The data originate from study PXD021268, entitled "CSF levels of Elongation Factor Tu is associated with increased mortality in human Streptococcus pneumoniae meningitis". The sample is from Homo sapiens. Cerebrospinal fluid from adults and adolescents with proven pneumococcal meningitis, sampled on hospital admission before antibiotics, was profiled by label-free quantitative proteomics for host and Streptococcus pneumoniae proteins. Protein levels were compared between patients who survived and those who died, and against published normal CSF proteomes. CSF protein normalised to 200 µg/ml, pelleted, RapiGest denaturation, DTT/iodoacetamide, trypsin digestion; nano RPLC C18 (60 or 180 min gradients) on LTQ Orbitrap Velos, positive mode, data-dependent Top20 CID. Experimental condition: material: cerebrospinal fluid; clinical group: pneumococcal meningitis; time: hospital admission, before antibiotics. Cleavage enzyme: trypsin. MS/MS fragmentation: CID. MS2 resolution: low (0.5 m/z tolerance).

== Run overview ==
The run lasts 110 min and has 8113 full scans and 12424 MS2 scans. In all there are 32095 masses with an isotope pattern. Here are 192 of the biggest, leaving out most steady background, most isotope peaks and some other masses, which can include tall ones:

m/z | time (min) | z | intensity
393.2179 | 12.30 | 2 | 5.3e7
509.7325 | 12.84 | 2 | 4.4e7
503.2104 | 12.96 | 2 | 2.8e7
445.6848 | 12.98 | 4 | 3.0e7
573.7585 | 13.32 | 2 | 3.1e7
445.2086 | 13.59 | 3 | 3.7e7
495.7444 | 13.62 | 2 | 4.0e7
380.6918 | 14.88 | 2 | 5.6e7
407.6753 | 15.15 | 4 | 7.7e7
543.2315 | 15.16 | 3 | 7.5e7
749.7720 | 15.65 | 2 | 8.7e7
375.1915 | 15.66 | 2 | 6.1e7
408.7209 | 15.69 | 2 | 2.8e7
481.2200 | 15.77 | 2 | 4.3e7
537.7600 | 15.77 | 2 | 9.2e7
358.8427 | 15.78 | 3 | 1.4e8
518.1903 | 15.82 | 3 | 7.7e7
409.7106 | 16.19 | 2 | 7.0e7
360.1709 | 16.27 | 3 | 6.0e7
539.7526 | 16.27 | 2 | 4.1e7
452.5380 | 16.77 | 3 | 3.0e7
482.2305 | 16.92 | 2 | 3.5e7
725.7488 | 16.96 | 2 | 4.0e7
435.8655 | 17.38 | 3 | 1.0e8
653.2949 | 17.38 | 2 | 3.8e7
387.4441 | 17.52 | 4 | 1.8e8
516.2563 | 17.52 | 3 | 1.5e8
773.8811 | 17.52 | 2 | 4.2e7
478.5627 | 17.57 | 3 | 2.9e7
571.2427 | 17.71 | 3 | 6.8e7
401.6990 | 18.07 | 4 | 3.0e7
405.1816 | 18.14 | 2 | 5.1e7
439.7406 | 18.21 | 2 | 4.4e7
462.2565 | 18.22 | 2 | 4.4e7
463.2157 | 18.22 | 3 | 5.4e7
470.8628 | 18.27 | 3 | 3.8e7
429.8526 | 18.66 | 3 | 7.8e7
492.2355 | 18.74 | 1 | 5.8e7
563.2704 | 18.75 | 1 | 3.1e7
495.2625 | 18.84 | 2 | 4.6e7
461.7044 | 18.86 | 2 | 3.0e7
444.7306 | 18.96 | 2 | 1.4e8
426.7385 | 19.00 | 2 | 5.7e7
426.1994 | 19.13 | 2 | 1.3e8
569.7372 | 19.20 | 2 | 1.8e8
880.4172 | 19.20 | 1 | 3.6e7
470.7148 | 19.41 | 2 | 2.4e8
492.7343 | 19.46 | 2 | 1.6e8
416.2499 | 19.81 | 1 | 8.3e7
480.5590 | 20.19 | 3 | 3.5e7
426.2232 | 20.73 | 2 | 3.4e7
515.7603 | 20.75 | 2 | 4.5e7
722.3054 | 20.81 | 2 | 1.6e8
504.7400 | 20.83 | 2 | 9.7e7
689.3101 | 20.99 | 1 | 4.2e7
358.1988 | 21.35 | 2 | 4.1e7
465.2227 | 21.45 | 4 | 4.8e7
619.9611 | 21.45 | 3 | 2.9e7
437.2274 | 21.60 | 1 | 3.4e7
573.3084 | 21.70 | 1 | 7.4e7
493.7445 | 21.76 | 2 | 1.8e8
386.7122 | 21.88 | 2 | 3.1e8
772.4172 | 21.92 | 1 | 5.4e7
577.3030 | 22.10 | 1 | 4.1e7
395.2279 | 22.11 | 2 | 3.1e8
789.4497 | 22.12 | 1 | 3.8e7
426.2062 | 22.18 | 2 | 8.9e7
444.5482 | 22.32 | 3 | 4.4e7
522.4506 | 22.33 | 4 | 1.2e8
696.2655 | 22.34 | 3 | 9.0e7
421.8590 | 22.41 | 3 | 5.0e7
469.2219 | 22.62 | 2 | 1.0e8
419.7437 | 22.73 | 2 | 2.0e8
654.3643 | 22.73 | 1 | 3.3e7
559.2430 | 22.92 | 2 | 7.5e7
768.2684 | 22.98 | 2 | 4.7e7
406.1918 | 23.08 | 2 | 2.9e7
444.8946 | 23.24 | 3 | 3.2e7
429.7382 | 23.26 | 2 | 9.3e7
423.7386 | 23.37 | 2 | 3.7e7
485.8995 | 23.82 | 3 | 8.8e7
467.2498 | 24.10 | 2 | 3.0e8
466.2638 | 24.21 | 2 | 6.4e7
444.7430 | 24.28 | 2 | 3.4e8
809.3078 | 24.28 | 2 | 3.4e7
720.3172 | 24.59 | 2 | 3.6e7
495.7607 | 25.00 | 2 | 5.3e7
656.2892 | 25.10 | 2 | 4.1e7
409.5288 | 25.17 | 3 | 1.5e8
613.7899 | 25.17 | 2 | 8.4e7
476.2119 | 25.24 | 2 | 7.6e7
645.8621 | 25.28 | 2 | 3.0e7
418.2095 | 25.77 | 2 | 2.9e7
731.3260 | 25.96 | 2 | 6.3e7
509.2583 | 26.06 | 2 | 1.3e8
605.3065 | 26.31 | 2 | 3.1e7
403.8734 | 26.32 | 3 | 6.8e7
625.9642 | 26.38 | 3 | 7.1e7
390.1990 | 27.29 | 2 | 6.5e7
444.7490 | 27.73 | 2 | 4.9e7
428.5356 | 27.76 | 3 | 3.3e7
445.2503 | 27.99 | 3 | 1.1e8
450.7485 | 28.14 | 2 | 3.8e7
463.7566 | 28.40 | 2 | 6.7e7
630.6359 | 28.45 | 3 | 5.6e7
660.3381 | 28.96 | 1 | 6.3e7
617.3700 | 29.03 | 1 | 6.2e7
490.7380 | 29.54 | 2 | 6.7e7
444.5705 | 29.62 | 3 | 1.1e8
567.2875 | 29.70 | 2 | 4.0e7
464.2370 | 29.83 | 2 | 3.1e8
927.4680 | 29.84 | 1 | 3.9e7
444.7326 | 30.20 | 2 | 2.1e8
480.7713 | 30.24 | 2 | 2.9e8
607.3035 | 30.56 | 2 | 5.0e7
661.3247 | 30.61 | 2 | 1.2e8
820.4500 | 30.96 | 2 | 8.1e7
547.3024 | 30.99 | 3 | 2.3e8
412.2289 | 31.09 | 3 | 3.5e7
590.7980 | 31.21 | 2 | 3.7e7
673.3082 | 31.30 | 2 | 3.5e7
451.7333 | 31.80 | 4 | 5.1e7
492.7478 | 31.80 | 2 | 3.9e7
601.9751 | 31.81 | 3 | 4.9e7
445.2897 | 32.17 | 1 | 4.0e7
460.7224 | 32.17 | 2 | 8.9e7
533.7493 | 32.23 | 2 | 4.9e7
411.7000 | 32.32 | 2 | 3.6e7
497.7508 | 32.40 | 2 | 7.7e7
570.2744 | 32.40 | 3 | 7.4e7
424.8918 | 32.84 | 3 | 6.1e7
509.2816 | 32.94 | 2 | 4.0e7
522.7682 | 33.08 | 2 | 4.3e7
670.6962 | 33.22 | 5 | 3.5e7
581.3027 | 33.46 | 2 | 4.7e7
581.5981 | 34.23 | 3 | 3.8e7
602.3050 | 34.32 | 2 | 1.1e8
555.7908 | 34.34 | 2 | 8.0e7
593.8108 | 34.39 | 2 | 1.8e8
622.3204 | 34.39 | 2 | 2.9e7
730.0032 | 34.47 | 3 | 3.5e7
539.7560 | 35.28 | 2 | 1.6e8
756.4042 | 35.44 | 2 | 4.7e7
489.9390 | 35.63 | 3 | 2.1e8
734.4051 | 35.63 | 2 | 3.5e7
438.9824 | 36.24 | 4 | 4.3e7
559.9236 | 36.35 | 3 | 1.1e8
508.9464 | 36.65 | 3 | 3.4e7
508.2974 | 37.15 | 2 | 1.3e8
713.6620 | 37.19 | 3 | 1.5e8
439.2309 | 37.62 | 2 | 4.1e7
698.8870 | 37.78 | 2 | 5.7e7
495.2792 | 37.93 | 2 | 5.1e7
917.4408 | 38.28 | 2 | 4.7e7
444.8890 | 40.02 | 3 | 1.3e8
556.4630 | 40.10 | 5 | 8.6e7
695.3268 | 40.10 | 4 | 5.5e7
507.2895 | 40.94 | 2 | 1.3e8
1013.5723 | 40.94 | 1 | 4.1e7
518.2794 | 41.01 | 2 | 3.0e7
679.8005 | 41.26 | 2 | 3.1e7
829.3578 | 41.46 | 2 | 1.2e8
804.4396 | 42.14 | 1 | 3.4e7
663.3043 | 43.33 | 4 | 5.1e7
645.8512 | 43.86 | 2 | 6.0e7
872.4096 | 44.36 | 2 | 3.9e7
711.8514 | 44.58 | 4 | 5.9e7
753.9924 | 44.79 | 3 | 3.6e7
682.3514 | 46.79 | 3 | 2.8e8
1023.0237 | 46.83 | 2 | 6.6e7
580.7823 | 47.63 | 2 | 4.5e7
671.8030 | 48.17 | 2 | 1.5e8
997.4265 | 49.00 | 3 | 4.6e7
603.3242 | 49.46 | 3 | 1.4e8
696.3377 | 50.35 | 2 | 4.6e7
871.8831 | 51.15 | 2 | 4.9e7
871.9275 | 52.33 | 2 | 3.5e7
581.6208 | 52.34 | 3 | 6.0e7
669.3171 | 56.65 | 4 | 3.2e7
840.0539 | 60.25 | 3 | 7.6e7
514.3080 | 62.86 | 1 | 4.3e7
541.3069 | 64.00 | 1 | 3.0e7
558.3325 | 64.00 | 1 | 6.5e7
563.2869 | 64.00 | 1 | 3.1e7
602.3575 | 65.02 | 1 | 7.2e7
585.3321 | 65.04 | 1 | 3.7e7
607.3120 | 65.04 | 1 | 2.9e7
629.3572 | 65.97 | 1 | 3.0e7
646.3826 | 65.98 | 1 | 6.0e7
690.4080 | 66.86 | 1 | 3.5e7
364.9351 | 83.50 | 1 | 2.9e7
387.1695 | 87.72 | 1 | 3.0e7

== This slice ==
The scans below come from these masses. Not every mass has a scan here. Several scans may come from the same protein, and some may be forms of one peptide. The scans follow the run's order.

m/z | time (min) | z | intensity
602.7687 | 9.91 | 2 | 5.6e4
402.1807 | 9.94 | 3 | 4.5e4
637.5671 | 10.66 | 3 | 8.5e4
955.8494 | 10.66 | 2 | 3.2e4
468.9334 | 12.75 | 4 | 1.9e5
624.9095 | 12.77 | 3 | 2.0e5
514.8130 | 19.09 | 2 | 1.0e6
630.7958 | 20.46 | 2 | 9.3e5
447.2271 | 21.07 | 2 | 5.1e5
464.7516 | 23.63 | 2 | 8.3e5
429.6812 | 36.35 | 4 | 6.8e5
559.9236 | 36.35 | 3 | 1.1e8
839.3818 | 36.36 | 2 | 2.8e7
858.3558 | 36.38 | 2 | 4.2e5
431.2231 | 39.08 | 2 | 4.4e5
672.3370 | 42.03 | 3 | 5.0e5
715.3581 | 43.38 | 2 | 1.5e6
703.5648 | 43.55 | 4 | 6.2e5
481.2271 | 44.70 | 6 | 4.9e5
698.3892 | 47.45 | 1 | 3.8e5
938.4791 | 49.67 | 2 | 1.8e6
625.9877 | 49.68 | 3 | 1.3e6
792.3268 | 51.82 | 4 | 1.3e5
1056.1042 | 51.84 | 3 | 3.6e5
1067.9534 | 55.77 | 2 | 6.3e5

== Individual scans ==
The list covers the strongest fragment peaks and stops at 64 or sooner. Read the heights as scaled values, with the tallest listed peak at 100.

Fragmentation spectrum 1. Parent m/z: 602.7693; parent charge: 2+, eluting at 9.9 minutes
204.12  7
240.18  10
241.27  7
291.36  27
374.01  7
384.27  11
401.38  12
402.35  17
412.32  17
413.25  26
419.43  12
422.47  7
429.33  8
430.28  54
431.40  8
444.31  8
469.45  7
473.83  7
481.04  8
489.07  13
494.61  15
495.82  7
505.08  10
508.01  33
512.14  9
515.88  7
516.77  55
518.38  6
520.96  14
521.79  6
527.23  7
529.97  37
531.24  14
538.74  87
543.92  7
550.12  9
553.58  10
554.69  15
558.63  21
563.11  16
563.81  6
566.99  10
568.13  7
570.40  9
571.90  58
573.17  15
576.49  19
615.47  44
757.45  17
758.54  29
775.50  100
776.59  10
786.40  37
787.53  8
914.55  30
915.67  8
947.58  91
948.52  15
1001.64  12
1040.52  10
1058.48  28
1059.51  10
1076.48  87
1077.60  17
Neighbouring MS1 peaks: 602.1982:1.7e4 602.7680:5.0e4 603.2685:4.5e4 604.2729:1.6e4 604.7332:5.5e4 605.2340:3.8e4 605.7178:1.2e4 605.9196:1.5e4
Fragment annotation:
775.50 y7
947.58 y9
538.74 y10++
1076.48 y10
430.28 b4
615.47 y6
529.97 b10++ or y10-H2O++
786.40 b7
914.55 b8
1058.48 b10
291.36 y3
413.25 b4-NH3
1077.60 y10 isotope
402.35 a4 or y4-NH3
757.45 y7-H2O
412.32 b4-H2O
948.52 y9 isotope
1001.64 b9
419.43 y4
401.38 y4-H2O
1040.52 b10-H2O
776.59 y7 isotope
240.18 b2-H2O
915.67 b8 isotope
431.40 b4 isotope
787.53 b7 isotope
204.12 y2
518.38 y5
Matches:
#1 KEGDC(cam)PVQSGK - 99%

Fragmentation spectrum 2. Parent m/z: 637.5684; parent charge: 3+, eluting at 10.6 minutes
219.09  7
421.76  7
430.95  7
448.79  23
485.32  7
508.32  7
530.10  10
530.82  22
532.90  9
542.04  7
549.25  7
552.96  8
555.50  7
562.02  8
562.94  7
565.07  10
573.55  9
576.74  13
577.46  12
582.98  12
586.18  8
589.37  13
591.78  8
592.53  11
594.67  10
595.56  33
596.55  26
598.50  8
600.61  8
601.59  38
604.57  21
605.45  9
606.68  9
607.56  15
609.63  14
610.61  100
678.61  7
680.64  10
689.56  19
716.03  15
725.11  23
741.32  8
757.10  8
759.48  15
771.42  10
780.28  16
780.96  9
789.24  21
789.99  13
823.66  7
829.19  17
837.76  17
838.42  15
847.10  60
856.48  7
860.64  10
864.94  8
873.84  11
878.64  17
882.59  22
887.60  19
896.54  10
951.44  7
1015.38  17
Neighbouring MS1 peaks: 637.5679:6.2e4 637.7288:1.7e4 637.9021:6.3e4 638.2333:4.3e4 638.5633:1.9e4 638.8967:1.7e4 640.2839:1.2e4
Fragment annotation:
847.10 y16++
448.79 y8++
725.11 y14++
882.59 y17++
789.24 y15++ or b15++
689.56 y13++
1015.38 b10
829.19 b8
759.48 y7
576.74 b11++
896.54 y8
741.32 y7-H2O
508.32 b10++
542.04 y10++
219.09 b2
Matches:
#1 M(ox)ADEAGSEADHEGTHSTK, carrying a sodium ion in place of a proton (+21.982 Da) at an undetermined site - 90%

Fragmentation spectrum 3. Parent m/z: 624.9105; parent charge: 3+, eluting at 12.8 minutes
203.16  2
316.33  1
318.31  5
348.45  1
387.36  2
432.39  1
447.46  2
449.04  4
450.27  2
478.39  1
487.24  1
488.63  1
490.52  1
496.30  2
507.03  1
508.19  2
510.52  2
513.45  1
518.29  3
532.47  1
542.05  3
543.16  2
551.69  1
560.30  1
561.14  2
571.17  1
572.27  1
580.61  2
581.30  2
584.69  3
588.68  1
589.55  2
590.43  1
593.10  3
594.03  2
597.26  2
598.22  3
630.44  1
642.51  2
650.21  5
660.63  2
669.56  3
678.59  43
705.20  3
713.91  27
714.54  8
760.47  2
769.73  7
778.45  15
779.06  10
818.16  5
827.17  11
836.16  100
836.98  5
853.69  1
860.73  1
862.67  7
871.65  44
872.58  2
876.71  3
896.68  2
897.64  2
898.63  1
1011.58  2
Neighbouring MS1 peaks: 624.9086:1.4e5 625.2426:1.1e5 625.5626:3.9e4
Fragment annotation:
836.16 y16++
871.65 y17++
678.59 y13++
713.91 y14++
778.45 y15++
827.17 y16-H2O++
650.21 y12++
449.04 y8++
518.29 b5
669.56 y13-H2O++
542.05 y10++
203.16 b2
Matches:
#1 MADEAGSEADHEGTHSTK - 99%

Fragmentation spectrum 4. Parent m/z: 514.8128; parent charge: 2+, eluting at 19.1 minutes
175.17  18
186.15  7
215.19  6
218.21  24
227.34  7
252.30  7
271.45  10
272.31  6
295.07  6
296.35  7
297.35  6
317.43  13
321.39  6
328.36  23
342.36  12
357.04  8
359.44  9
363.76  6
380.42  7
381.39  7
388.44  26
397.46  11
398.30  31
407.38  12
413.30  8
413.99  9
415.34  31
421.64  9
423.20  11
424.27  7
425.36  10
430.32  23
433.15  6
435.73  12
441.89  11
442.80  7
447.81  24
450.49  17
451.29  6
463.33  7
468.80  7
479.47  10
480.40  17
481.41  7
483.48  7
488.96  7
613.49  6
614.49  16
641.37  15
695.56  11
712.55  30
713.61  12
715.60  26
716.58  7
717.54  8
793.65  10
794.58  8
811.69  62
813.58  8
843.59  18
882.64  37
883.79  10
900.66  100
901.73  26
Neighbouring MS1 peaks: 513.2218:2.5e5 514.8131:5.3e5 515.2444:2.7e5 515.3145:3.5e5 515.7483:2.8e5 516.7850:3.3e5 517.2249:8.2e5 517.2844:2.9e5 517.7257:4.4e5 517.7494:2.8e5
Fragment annotation:
900.66 y9
811.69 b8
882.64 b9
415.34 b4
398.30 b4-NH3
712.55 b7
388.44 y4
715.60 y7
901.73 y9 isotope
218.21 y2
843.59 y8
614.49 y6
641.37 b6
317.43 y3
713.61 b7 isotope
441.89 b9++ or y9-H2O++
695.56 b7-NH3
883.79 b9 isotope
793.65 b8-H2O
296.35 b3-H2O
716.58 y7 isotope
483.48 y5-H2O
186.15 b2
613.49 a6
Matches:
#1 KGQTLLAVAK - 99%

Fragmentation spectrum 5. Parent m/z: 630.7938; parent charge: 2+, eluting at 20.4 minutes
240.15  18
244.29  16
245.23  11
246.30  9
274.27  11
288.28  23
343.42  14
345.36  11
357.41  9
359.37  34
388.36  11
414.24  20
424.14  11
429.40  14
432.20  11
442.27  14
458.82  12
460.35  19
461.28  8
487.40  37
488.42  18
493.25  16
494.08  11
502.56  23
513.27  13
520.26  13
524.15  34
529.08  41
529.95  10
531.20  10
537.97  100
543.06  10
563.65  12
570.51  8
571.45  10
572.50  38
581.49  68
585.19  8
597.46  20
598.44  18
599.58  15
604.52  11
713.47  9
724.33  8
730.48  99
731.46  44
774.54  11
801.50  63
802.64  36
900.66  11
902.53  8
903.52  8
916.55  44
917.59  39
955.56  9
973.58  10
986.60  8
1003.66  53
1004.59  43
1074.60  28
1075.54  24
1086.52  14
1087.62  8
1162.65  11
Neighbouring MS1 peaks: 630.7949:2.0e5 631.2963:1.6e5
Fragment annotation:
537.97 y10++
730.48 y6
581.49 y11++
801.50 y7
1003.66 y9
731.46 y6 isotope
916.55 y8
1004.59 y9 isotope
487.40 y4
802.64 y7 isotope
359.37 y3
1074.60 y10
288.28 y2
502.56 y9++
597.46 y5-H2O
460.35 b5
240.15 b3-H2O
442.27 b5-H2O
1086.52 b11
513.27 b6-H2O
458.82 y8++
432.20 a5
774.54 b8
345.36 b4
973.58 b10
713.47 y6-NH3
955.56 b10-H2O
1087.62 b11 isotope
902.53 b9
461.28 b5 isotope
986.60 y9-NH3
Matches:
#1 VSASDADQQALR - 99%

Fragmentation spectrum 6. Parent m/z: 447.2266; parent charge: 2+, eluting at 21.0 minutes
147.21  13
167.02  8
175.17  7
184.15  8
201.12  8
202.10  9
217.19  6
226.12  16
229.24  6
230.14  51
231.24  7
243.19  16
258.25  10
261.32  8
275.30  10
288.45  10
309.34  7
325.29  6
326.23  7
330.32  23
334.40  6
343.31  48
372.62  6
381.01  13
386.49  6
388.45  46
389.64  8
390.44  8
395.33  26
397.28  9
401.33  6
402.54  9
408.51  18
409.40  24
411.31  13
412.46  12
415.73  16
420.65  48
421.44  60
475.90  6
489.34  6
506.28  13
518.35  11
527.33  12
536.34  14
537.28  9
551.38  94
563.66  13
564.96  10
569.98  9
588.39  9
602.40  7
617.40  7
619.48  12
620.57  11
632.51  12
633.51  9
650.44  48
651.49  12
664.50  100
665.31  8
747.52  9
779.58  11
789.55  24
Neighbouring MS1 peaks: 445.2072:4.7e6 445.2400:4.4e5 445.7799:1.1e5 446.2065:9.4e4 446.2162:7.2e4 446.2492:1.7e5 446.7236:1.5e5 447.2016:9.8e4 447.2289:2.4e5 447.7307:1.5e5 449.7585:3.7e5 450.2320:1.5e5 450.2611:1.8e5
Fragment annotation:
664.50 y5
551.38 y4
230.14 b2
343.31 b3
388.45 y3
147.21 y1
506.28 b4
619.48 b5
779.58 y6
258.25 y2-NH3
275.30 y2
202.10 a2
747.52 b6
389.64 y3 isotope
665.31 y5 isotope
326.23 b3-NH3
602.40 b5-NH3
489.34 b4-NH3
325.29 b3-H2O
Matches:
#1 NDLYIQK - 99%

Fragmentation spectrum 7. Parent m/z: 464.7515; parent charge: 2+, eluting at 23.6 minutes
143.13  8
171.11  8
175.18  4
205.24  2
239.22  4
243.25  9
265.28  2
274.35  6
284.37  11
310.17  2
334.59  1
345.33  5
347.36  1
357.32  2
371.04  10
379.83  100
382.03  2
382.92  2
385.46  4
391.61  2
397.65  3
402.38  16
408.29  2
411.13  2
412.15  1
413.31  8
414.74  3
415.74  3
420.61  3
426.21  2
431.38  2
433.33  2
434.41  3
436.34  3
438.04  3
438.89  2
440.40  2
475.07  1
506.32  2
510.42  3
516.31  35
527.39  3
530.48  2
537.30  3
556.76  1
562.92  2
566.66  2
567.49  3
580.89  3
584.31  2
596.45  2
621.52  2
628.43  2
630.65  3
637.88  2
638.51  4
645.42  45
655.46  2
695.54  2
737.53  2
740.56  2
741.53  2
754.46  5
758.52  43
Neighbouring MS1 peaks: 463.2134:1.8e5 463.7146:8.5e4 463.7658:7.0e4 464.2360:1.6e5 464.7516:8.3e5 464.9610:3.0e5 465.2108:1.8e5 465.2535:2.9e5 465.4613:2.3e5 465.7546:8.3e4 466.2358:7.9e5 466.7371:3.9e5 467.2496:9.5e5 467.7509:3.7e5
Fragment annotation:
379.83 y7++
645.42 y6
758.52 y7
516.31 y5
402.38 y4
284.37 b3
371.04 y7-H2O++
171.11 b2
413.31 b4
143.13 a2
274.35 y2
345.33 y3
754.46 b8
175.18 y1
527.39 b5
436.34 y8++
510.42 b5-NH3
737.53 b8-NH3
740.56 y7-H2O
655.46 b7
628.43 y6-NH3
Matches:
#1 GILENGAVR - 99%

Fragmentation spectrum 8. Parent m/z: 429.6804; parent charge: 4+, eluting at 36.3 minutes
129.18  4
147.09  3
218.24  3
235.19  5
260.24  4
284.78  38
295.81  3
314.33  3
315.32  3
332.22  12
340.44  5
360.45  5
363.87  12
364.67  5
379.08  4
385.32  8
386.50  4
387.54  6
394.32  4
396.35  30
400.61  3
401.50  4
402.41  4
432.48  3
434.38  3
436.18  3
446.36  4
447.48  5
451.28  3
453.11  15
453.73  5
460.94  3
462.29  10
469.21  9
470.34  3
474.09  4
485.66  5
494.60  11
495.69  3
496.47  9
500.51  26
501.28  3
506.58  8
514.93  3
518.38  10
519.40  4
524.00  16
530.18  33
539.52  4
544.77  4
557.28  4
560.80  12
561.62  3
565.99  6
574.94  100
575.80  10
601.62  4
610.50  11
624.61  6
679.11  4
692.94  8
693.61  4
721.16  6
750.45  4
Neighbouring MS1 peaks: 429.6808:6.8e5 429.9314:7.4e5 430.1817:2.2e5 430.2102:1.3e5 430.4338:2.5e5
Fragment annotation:
574.94 b9++
284.78 y5++
332.22 y3
469.21 y4
470.34 y4 isotope
147.09 y1
218.24 y2
Matches:
#1 FNWYVDGVEVHNAK + a calcium ion in place of two protons (+37.947 Da) (site open) - 90%

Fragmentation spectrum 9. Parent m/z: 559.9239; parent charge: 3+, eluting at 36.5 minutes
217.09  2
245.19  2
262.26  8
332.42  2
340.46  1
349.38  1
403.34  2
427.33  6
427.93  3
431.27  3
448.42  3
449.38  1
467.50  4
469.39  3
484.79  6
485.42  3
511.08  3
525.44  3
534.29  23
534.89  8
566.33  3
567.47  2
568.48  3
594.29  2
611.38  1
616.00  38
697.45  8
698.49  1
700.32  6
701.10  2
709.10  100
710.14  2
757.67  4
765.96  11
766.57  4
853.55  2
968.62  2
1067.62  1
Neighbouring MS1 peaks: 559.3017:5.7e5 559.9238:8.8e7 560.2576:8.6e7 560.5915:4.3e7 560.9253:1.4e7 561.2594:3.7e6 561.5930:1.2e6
Fragment annotation:
709.10 y12++
616.00 y11++
534.29 y10++
765.96 y13++
697.45 y6
262.26 b2
427.33 y8++
484.79 y9++
431.27 b3-NH3
448.42 b3
469.39 y4
568.48 y5
525.44 y10-H2O++
245.19 b2-NH3
332.42 y3
853.55 y8
968.62 y9
449.38 b3 isotope
698.49 y6 isotope
1067.62 y10
611.38 b4
Matches:
#1 FNWYVDGVEVHNAK - 99%

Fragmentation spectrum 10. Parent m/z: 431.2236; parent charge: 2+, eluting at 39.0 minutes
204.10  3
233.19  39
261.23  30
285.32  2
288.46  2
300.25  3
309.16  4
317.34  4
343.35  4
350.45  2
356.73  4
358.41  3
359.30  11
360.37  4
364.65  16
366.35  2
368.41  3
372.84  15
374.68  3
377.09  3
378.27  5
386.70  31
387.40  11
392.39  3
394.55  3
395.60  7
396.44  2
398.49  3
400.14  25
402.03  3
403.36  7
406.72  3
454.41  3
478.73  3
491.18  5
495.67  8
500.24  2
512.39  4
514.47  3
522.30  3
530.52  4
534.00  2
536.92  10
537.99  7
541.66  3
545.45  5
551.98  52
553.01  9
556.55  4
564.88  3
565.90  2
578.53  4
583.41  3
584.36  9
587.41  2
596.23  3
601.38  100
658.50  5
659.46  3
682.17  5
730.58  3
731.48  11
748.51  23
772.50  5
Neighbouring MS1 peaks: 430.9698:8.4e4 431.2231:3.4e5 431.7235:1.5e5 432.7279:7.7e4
Fragment annotation:
601.38 y5
233.19 a2
386.70 b6++
261.23 b2
748.51 y6
731.48 y6-NH3
584.36 y5-NH3
658.50 b5
545.45 b4
772.50 b6
317.34 y3
454.41 y4
300.25 y3-NH3
204.10 y2
659.46 b5 isotope
Matches:
#1 IFFHLNA - 99%

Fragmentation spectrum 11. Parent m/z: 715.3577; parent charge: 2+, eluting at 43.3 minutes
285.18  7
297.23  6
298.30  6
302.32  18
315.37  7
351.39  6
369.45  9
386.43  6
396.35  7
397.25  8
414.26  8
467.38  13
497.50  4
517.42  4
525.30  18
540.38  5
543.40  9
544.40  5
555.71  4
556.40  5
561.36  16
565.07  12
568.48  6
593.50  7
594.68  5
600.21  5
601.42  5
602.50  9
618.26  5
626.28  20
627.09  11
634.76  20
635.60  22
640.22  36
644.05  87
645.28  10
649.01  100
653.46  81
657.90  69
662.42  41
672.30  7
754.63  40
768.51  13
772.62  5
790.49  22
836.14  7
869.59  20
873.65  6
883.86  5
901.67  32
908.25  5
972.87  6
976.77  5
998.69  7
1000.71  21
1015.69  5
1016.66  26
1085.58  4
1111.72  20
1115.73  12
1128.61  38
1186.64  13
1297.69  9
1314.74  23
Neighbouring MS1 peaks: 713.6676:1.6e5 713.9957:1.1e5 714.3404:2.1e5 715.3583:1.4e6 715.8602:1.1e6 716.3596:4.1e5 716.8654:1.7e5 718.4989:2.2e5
Fragment annotation:
657.90 b11++
662.42 b6
1128.61 b10
1016.66 y8
1314.74 b11
790.49 b7
869.59 y7
1111.72 b10-NH3
302.32 y2
525.30 y4-H2O
561.36 b5
768.51 y6
1115.73 y9
565.07 b10++
1297.69 b11-NH3
543.40 y4
414.26 b4
397.25 b4-NH3
396.35 b4-H2O
285.18 y2-NH3
386.43 a4
297.23 b3-H2O
1015.69 b9
772.62 b7-H2O
Matches:
#1 QGEVFTKPQLWP - 99%

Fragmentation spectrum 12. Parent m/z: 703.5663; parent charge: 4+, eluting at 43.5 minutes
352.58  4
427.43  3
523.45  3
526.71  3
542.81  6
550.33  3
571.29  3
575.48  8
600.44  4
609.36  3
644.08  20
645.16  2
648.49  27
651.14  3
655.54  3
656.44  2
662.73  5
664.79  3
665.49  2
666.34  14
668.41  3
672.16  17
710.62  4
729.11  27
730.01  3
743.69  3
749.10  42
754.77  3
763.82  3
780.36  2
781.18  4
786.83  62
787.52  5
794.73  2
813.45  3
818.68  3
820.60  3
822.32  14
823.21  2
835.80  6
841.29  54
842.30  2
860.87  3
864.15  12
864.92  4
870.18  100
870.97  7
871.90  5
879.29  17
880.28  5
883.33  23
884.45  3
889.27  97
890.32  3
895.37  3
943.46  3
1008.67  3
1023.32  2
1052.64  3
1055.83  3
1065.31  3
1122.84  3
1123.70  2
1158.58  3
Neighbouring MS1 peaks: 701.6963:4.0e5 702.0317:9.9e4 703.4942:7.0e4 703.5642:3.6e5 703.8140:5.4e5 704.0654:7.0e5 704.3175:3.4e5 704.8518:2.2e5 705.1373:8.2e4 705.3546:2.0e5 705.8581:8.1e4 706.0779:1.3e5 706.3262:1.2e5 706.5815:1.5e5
Fragment annotation:
870.18 y22+++ or y15-H2O++
889.27 y8 or b23+++
786.83 y20+++
749.10 y19+++
729.11 y13++
644.08 y11++
672.16 y17+++
879.29 y15++
822.32 y14++
575.48 y5
1052.64 y9
Matches:
#1 FGSYLDDEKNWGLSFYADKPETTK - 99%

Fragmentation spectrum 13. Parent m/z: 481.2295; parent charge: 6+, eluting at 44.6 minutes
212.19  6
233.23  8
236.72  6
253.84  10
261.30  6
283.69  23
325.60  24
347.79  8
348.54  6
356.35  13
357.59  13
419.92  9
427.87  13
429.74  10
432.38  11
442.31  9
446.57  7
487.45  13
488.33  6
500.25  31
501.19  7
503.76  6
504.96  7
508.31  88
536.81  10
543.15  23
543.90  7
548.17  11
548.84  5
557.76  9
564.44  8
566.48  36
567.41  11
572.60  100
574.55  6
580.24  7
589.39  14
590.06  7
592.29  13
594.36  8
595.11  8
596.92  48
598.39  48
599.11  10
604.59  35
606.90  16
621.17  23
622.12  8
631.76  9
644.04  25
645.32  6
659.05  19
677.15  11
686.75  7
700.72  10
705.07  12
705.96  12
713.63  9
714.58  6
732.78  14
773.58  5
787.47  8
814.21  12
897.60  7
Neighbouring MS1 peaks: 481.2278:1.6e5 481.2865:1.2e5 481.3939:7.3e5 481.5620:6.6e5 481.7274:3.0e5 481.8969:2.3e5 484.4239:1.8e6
Fragment annotation:
566.48 y5
500.25 b4
644.04 b11++
621.17 y17+++
283.69 y5++
487.45 y8++
427.87 b7++
814.21 b15++
567.41 y5 isotope
713.63 y6
347.79 b6++
501.19 b4 isotope
Matches:
#1 THTC(cam)PPC(cam)PAPELLGGPSVFLFPPKPK with a potassium ion in place of a proton (+37.956 Da); the site is not settled - 90%

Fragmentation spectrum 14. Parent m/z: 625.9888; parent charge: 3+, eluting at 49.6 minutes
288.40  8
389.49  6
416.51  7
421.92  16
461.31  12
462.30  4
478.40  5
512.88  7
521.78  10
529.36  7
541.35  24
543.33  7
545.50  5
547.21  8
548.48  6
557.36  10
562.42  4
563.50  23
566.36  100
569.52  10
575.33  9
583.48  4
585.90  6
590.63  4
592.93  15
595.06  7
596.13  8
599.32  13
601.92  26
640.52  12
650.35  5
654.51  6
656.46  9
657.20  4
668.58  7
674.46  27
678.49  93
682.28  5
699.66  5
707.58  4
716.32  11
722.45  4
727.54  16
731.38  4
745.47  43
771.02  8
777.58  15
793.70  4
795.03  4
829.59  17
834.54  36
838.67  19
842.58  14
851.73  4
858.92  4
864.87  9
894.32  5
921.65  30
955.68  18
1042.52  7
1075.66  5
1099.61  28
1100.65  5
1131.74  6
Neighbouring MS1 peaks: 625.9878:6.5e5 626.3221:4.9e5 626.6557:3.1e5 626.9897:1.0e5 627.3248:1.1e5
Fragment annotation:
566.36 y10++
678.49 y5
745.47 b7
834.54 y7
921.65 y8
1099.61 b11
674.46 b6
601.92 y11++
563.50 y4
838.67 y15++
955.68 b9
829.59 y15-H2O++
421.92 b8++
727.54 b7-H2O
777.58 y6
592.93 y11-H2O++
842.58 b8
461.31 y8++
521.78 b10++
557.36 b5-H2O
575.33 b5
656.46 b6-H2O
288.40 y2
416.51 y3
512.88 b10-H2O++
389.49 y6++
1131.74 y10
545.50 y4-H2O
1100.65 b11 isotope
478.40 b9++
795.03 b15++
851.73 b16++
Matches:
#1 VTLTC(cam)VAPLSGVDFQLR - 99%

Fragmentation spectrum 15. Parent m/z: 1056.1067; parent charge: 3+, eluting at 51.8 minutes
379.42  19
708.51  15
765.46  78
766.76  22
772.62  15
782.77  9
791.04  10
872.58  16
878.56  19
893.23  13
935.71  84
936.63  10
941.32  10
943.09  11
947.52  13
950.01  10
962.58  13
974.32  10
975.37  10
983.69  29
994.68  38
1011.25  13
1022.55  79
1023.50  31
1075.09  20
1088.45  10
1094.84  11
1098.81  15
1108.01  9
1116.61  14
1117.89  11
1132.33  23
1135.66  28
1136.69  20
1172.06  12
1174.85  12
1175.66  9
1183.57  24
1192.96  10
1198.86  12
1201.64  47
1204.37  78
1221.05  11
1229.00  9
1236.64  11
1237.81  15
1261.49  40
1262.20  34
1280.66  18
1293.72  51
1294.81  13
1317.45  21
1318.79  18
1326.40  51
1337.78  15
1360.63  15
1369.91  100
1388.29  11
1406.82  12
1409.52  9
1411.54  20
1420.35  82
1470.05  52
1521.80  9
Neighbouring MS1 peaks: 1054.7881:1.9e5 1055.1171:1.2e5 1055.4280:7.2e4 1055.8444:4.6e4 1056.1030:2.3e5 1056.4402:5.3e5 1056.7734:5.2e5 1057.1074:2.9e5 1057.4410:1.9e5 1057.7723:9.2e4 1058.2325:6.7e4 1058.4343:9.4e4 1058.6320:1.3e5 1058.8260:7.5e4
Fragment annotation:
1369.91 y26++
935.71 y9
1420.35 y27++
1022.55 y10
1204.37 y23++
765.46 y7
1470.05 y28++
1326.40 y25++
1293.72 y13
1201.64 b23++
1261.49 y24++
994.68 y19++
1023.50 y10 isotope
1135.66 y11
1132.33 y21++
1136.69 y11 isotope
878.56 y8
1280.66 b25++
772.62 y15++
708.51 y6
1360.63 y26-H2O++
1116.61 b21++
1294.81 y13 isotope
1406.82 y14
1236.64 y12
1221.05 b24-H2O++
936.63 y9 isotope
Matches:
#1 EVVTSEDGSDC(cam)PEAM(ox)DLGTLSGIGTLDGFR + a sodium ion in place of a proton (+21.982 Da) (site open) - 90%

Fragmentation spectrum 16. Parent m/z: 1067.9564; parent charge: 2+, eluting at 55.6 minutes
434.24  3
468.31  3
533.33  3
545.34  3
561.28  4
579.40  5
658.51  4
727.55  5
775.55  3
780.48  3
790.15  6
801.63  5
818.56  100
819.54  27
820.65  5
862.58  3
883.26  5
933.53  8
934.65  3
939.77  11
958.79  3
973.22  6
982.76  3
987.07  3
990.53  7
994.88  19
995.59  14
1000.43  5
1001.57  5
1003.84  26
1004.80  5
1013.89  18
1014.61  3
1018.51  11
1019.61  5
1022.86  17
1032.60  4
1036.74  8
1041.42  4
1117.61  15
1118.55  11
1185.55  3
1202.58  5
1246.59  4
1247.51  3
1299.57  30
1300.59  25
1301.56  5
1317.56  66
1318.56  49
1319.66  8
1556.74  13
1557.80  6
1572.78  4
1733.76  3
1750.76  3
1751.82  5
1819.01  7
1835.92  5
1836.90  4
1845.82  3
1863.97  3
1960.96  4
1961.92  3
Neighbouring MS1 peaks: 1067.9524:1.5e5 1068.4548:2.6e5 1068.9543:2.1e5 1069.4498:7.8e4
Fragment annotation: none made
Matches: not identified

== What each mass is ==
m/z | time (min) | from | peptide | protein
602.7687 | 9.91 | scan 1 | KEGDC(cam)PVQSGK | KNG1
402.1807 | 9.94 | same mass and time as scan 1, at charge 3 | KEGDC(cam)PVQSGK | KNG1
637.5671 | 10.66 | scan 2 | M(ox)ADEAGSEADHEGTHSTK with a sodium ion in place of a proton (+21.982 Da) (unlocalised) | FGA
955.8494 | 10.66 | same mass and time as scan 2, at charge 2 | M(ox)ADEAGSEADHEGTHSTK with a sodium ion in place of a proton (+21.982 Da) (unlocalised) | FGA
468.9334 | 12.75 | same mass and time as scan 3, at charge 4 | MADEAGSEADHEGTHSTK | FGA
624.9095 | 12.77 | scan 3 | MADEAGSEADHEGTHSTK | FGA
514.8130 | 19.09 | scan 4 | KGQTLLAVAK | LRG1
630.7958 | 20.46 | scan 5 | VSASDADQQALR | ITIH4
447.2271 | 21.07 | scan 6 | NDLYIQK | SERPIND1
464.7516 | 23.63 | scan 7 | GILENGAVR | APOH
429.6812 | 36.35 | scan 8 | FNWYVDGVEVHNAK with a calcium ion in place of two protons (+37.947 Da); the site is not settled | Immunoglobulin gamma-1 heavy chain (P0DOX5) (or a close relative)
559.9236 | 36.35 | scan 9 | FNWYVDGVEVHNAK | Immunoglobulin gamma-1 heavy chain (P0DOX5) (or a close relative)
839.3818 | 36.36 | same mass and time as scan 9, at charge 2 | FNWYVDGVEVHNAK | Immunoglobulin gamma-1 heavy chain (P0DOX5) (or a close relative)
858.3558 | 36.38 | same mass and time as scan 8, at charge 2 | FNWYVDGVEVHNAK + a calcium ion in place of two protons (+37.947 Da) (site open) | Immunoglobulin gamma-1 heavy chain (P0DOX5) (or a close relative)
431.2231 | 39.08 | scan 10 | IFFHLNA | A1BG
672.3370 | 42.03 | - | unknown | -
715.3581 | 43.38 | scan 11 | QGEVFTKPQLWP | CRP
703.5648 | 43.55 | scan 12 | FGSYLDDEKNWGLSFYADKPETTK | ORM2
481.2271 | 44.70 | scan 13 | THTC(cam)PPC(cam)PAPELLGGPSVFLFPPKPK, carrying a potassium ion in place of a proton (+37.956 Da) at an undetermined site | Immunoglobulin gamma-1 heavy chain (P0DOX5) (or a close relative)
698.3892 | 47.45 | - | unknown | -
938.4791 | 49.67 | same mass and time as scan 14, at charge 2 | VTLTC(cam)VAPLSGVDFQLR | A1BG
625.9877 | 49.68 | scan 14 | VTLTC(cam)VAPLSGVDFQLR | A1BG
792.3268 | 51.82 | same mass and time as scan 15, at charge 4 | EVVTSEDGSDC(cam)PEAM(ox)DLGTLSGIGTLDGFR + a sodium ion in place of a proton (+21.982 Da) (site open) | FGA
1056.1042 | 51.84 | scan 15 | EVVTSEDGSDC(cam)PEAM(ox)DLGTLSGIGTLDGFR, carrying a sodium ion in place of a proton (+21.982 Da) at an undetermined site | FGA
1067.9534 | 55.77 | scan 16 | unknown | -

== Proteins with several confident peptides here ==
- Scans 2, 3 and 15: 2 peptides of Fibrinogen alpha chain (FGA, P02671). These scans cover residues 481-510 and 603-620 of its 866 residues.
- Scans 8, 9 and 13: 2 peptides of Immunoglobulin gamma-1 heavy chain (P0DOX5). These scans cover residues 225-250 and 277-290 of its 449 residues. Each could also come from a close relative.
- Scans 10 and 14: 2 peptides of Alpha-1B-glycoprotein (A1BG, P04217). These scans cover residues 228-244 and 262-268 of its 495 residues.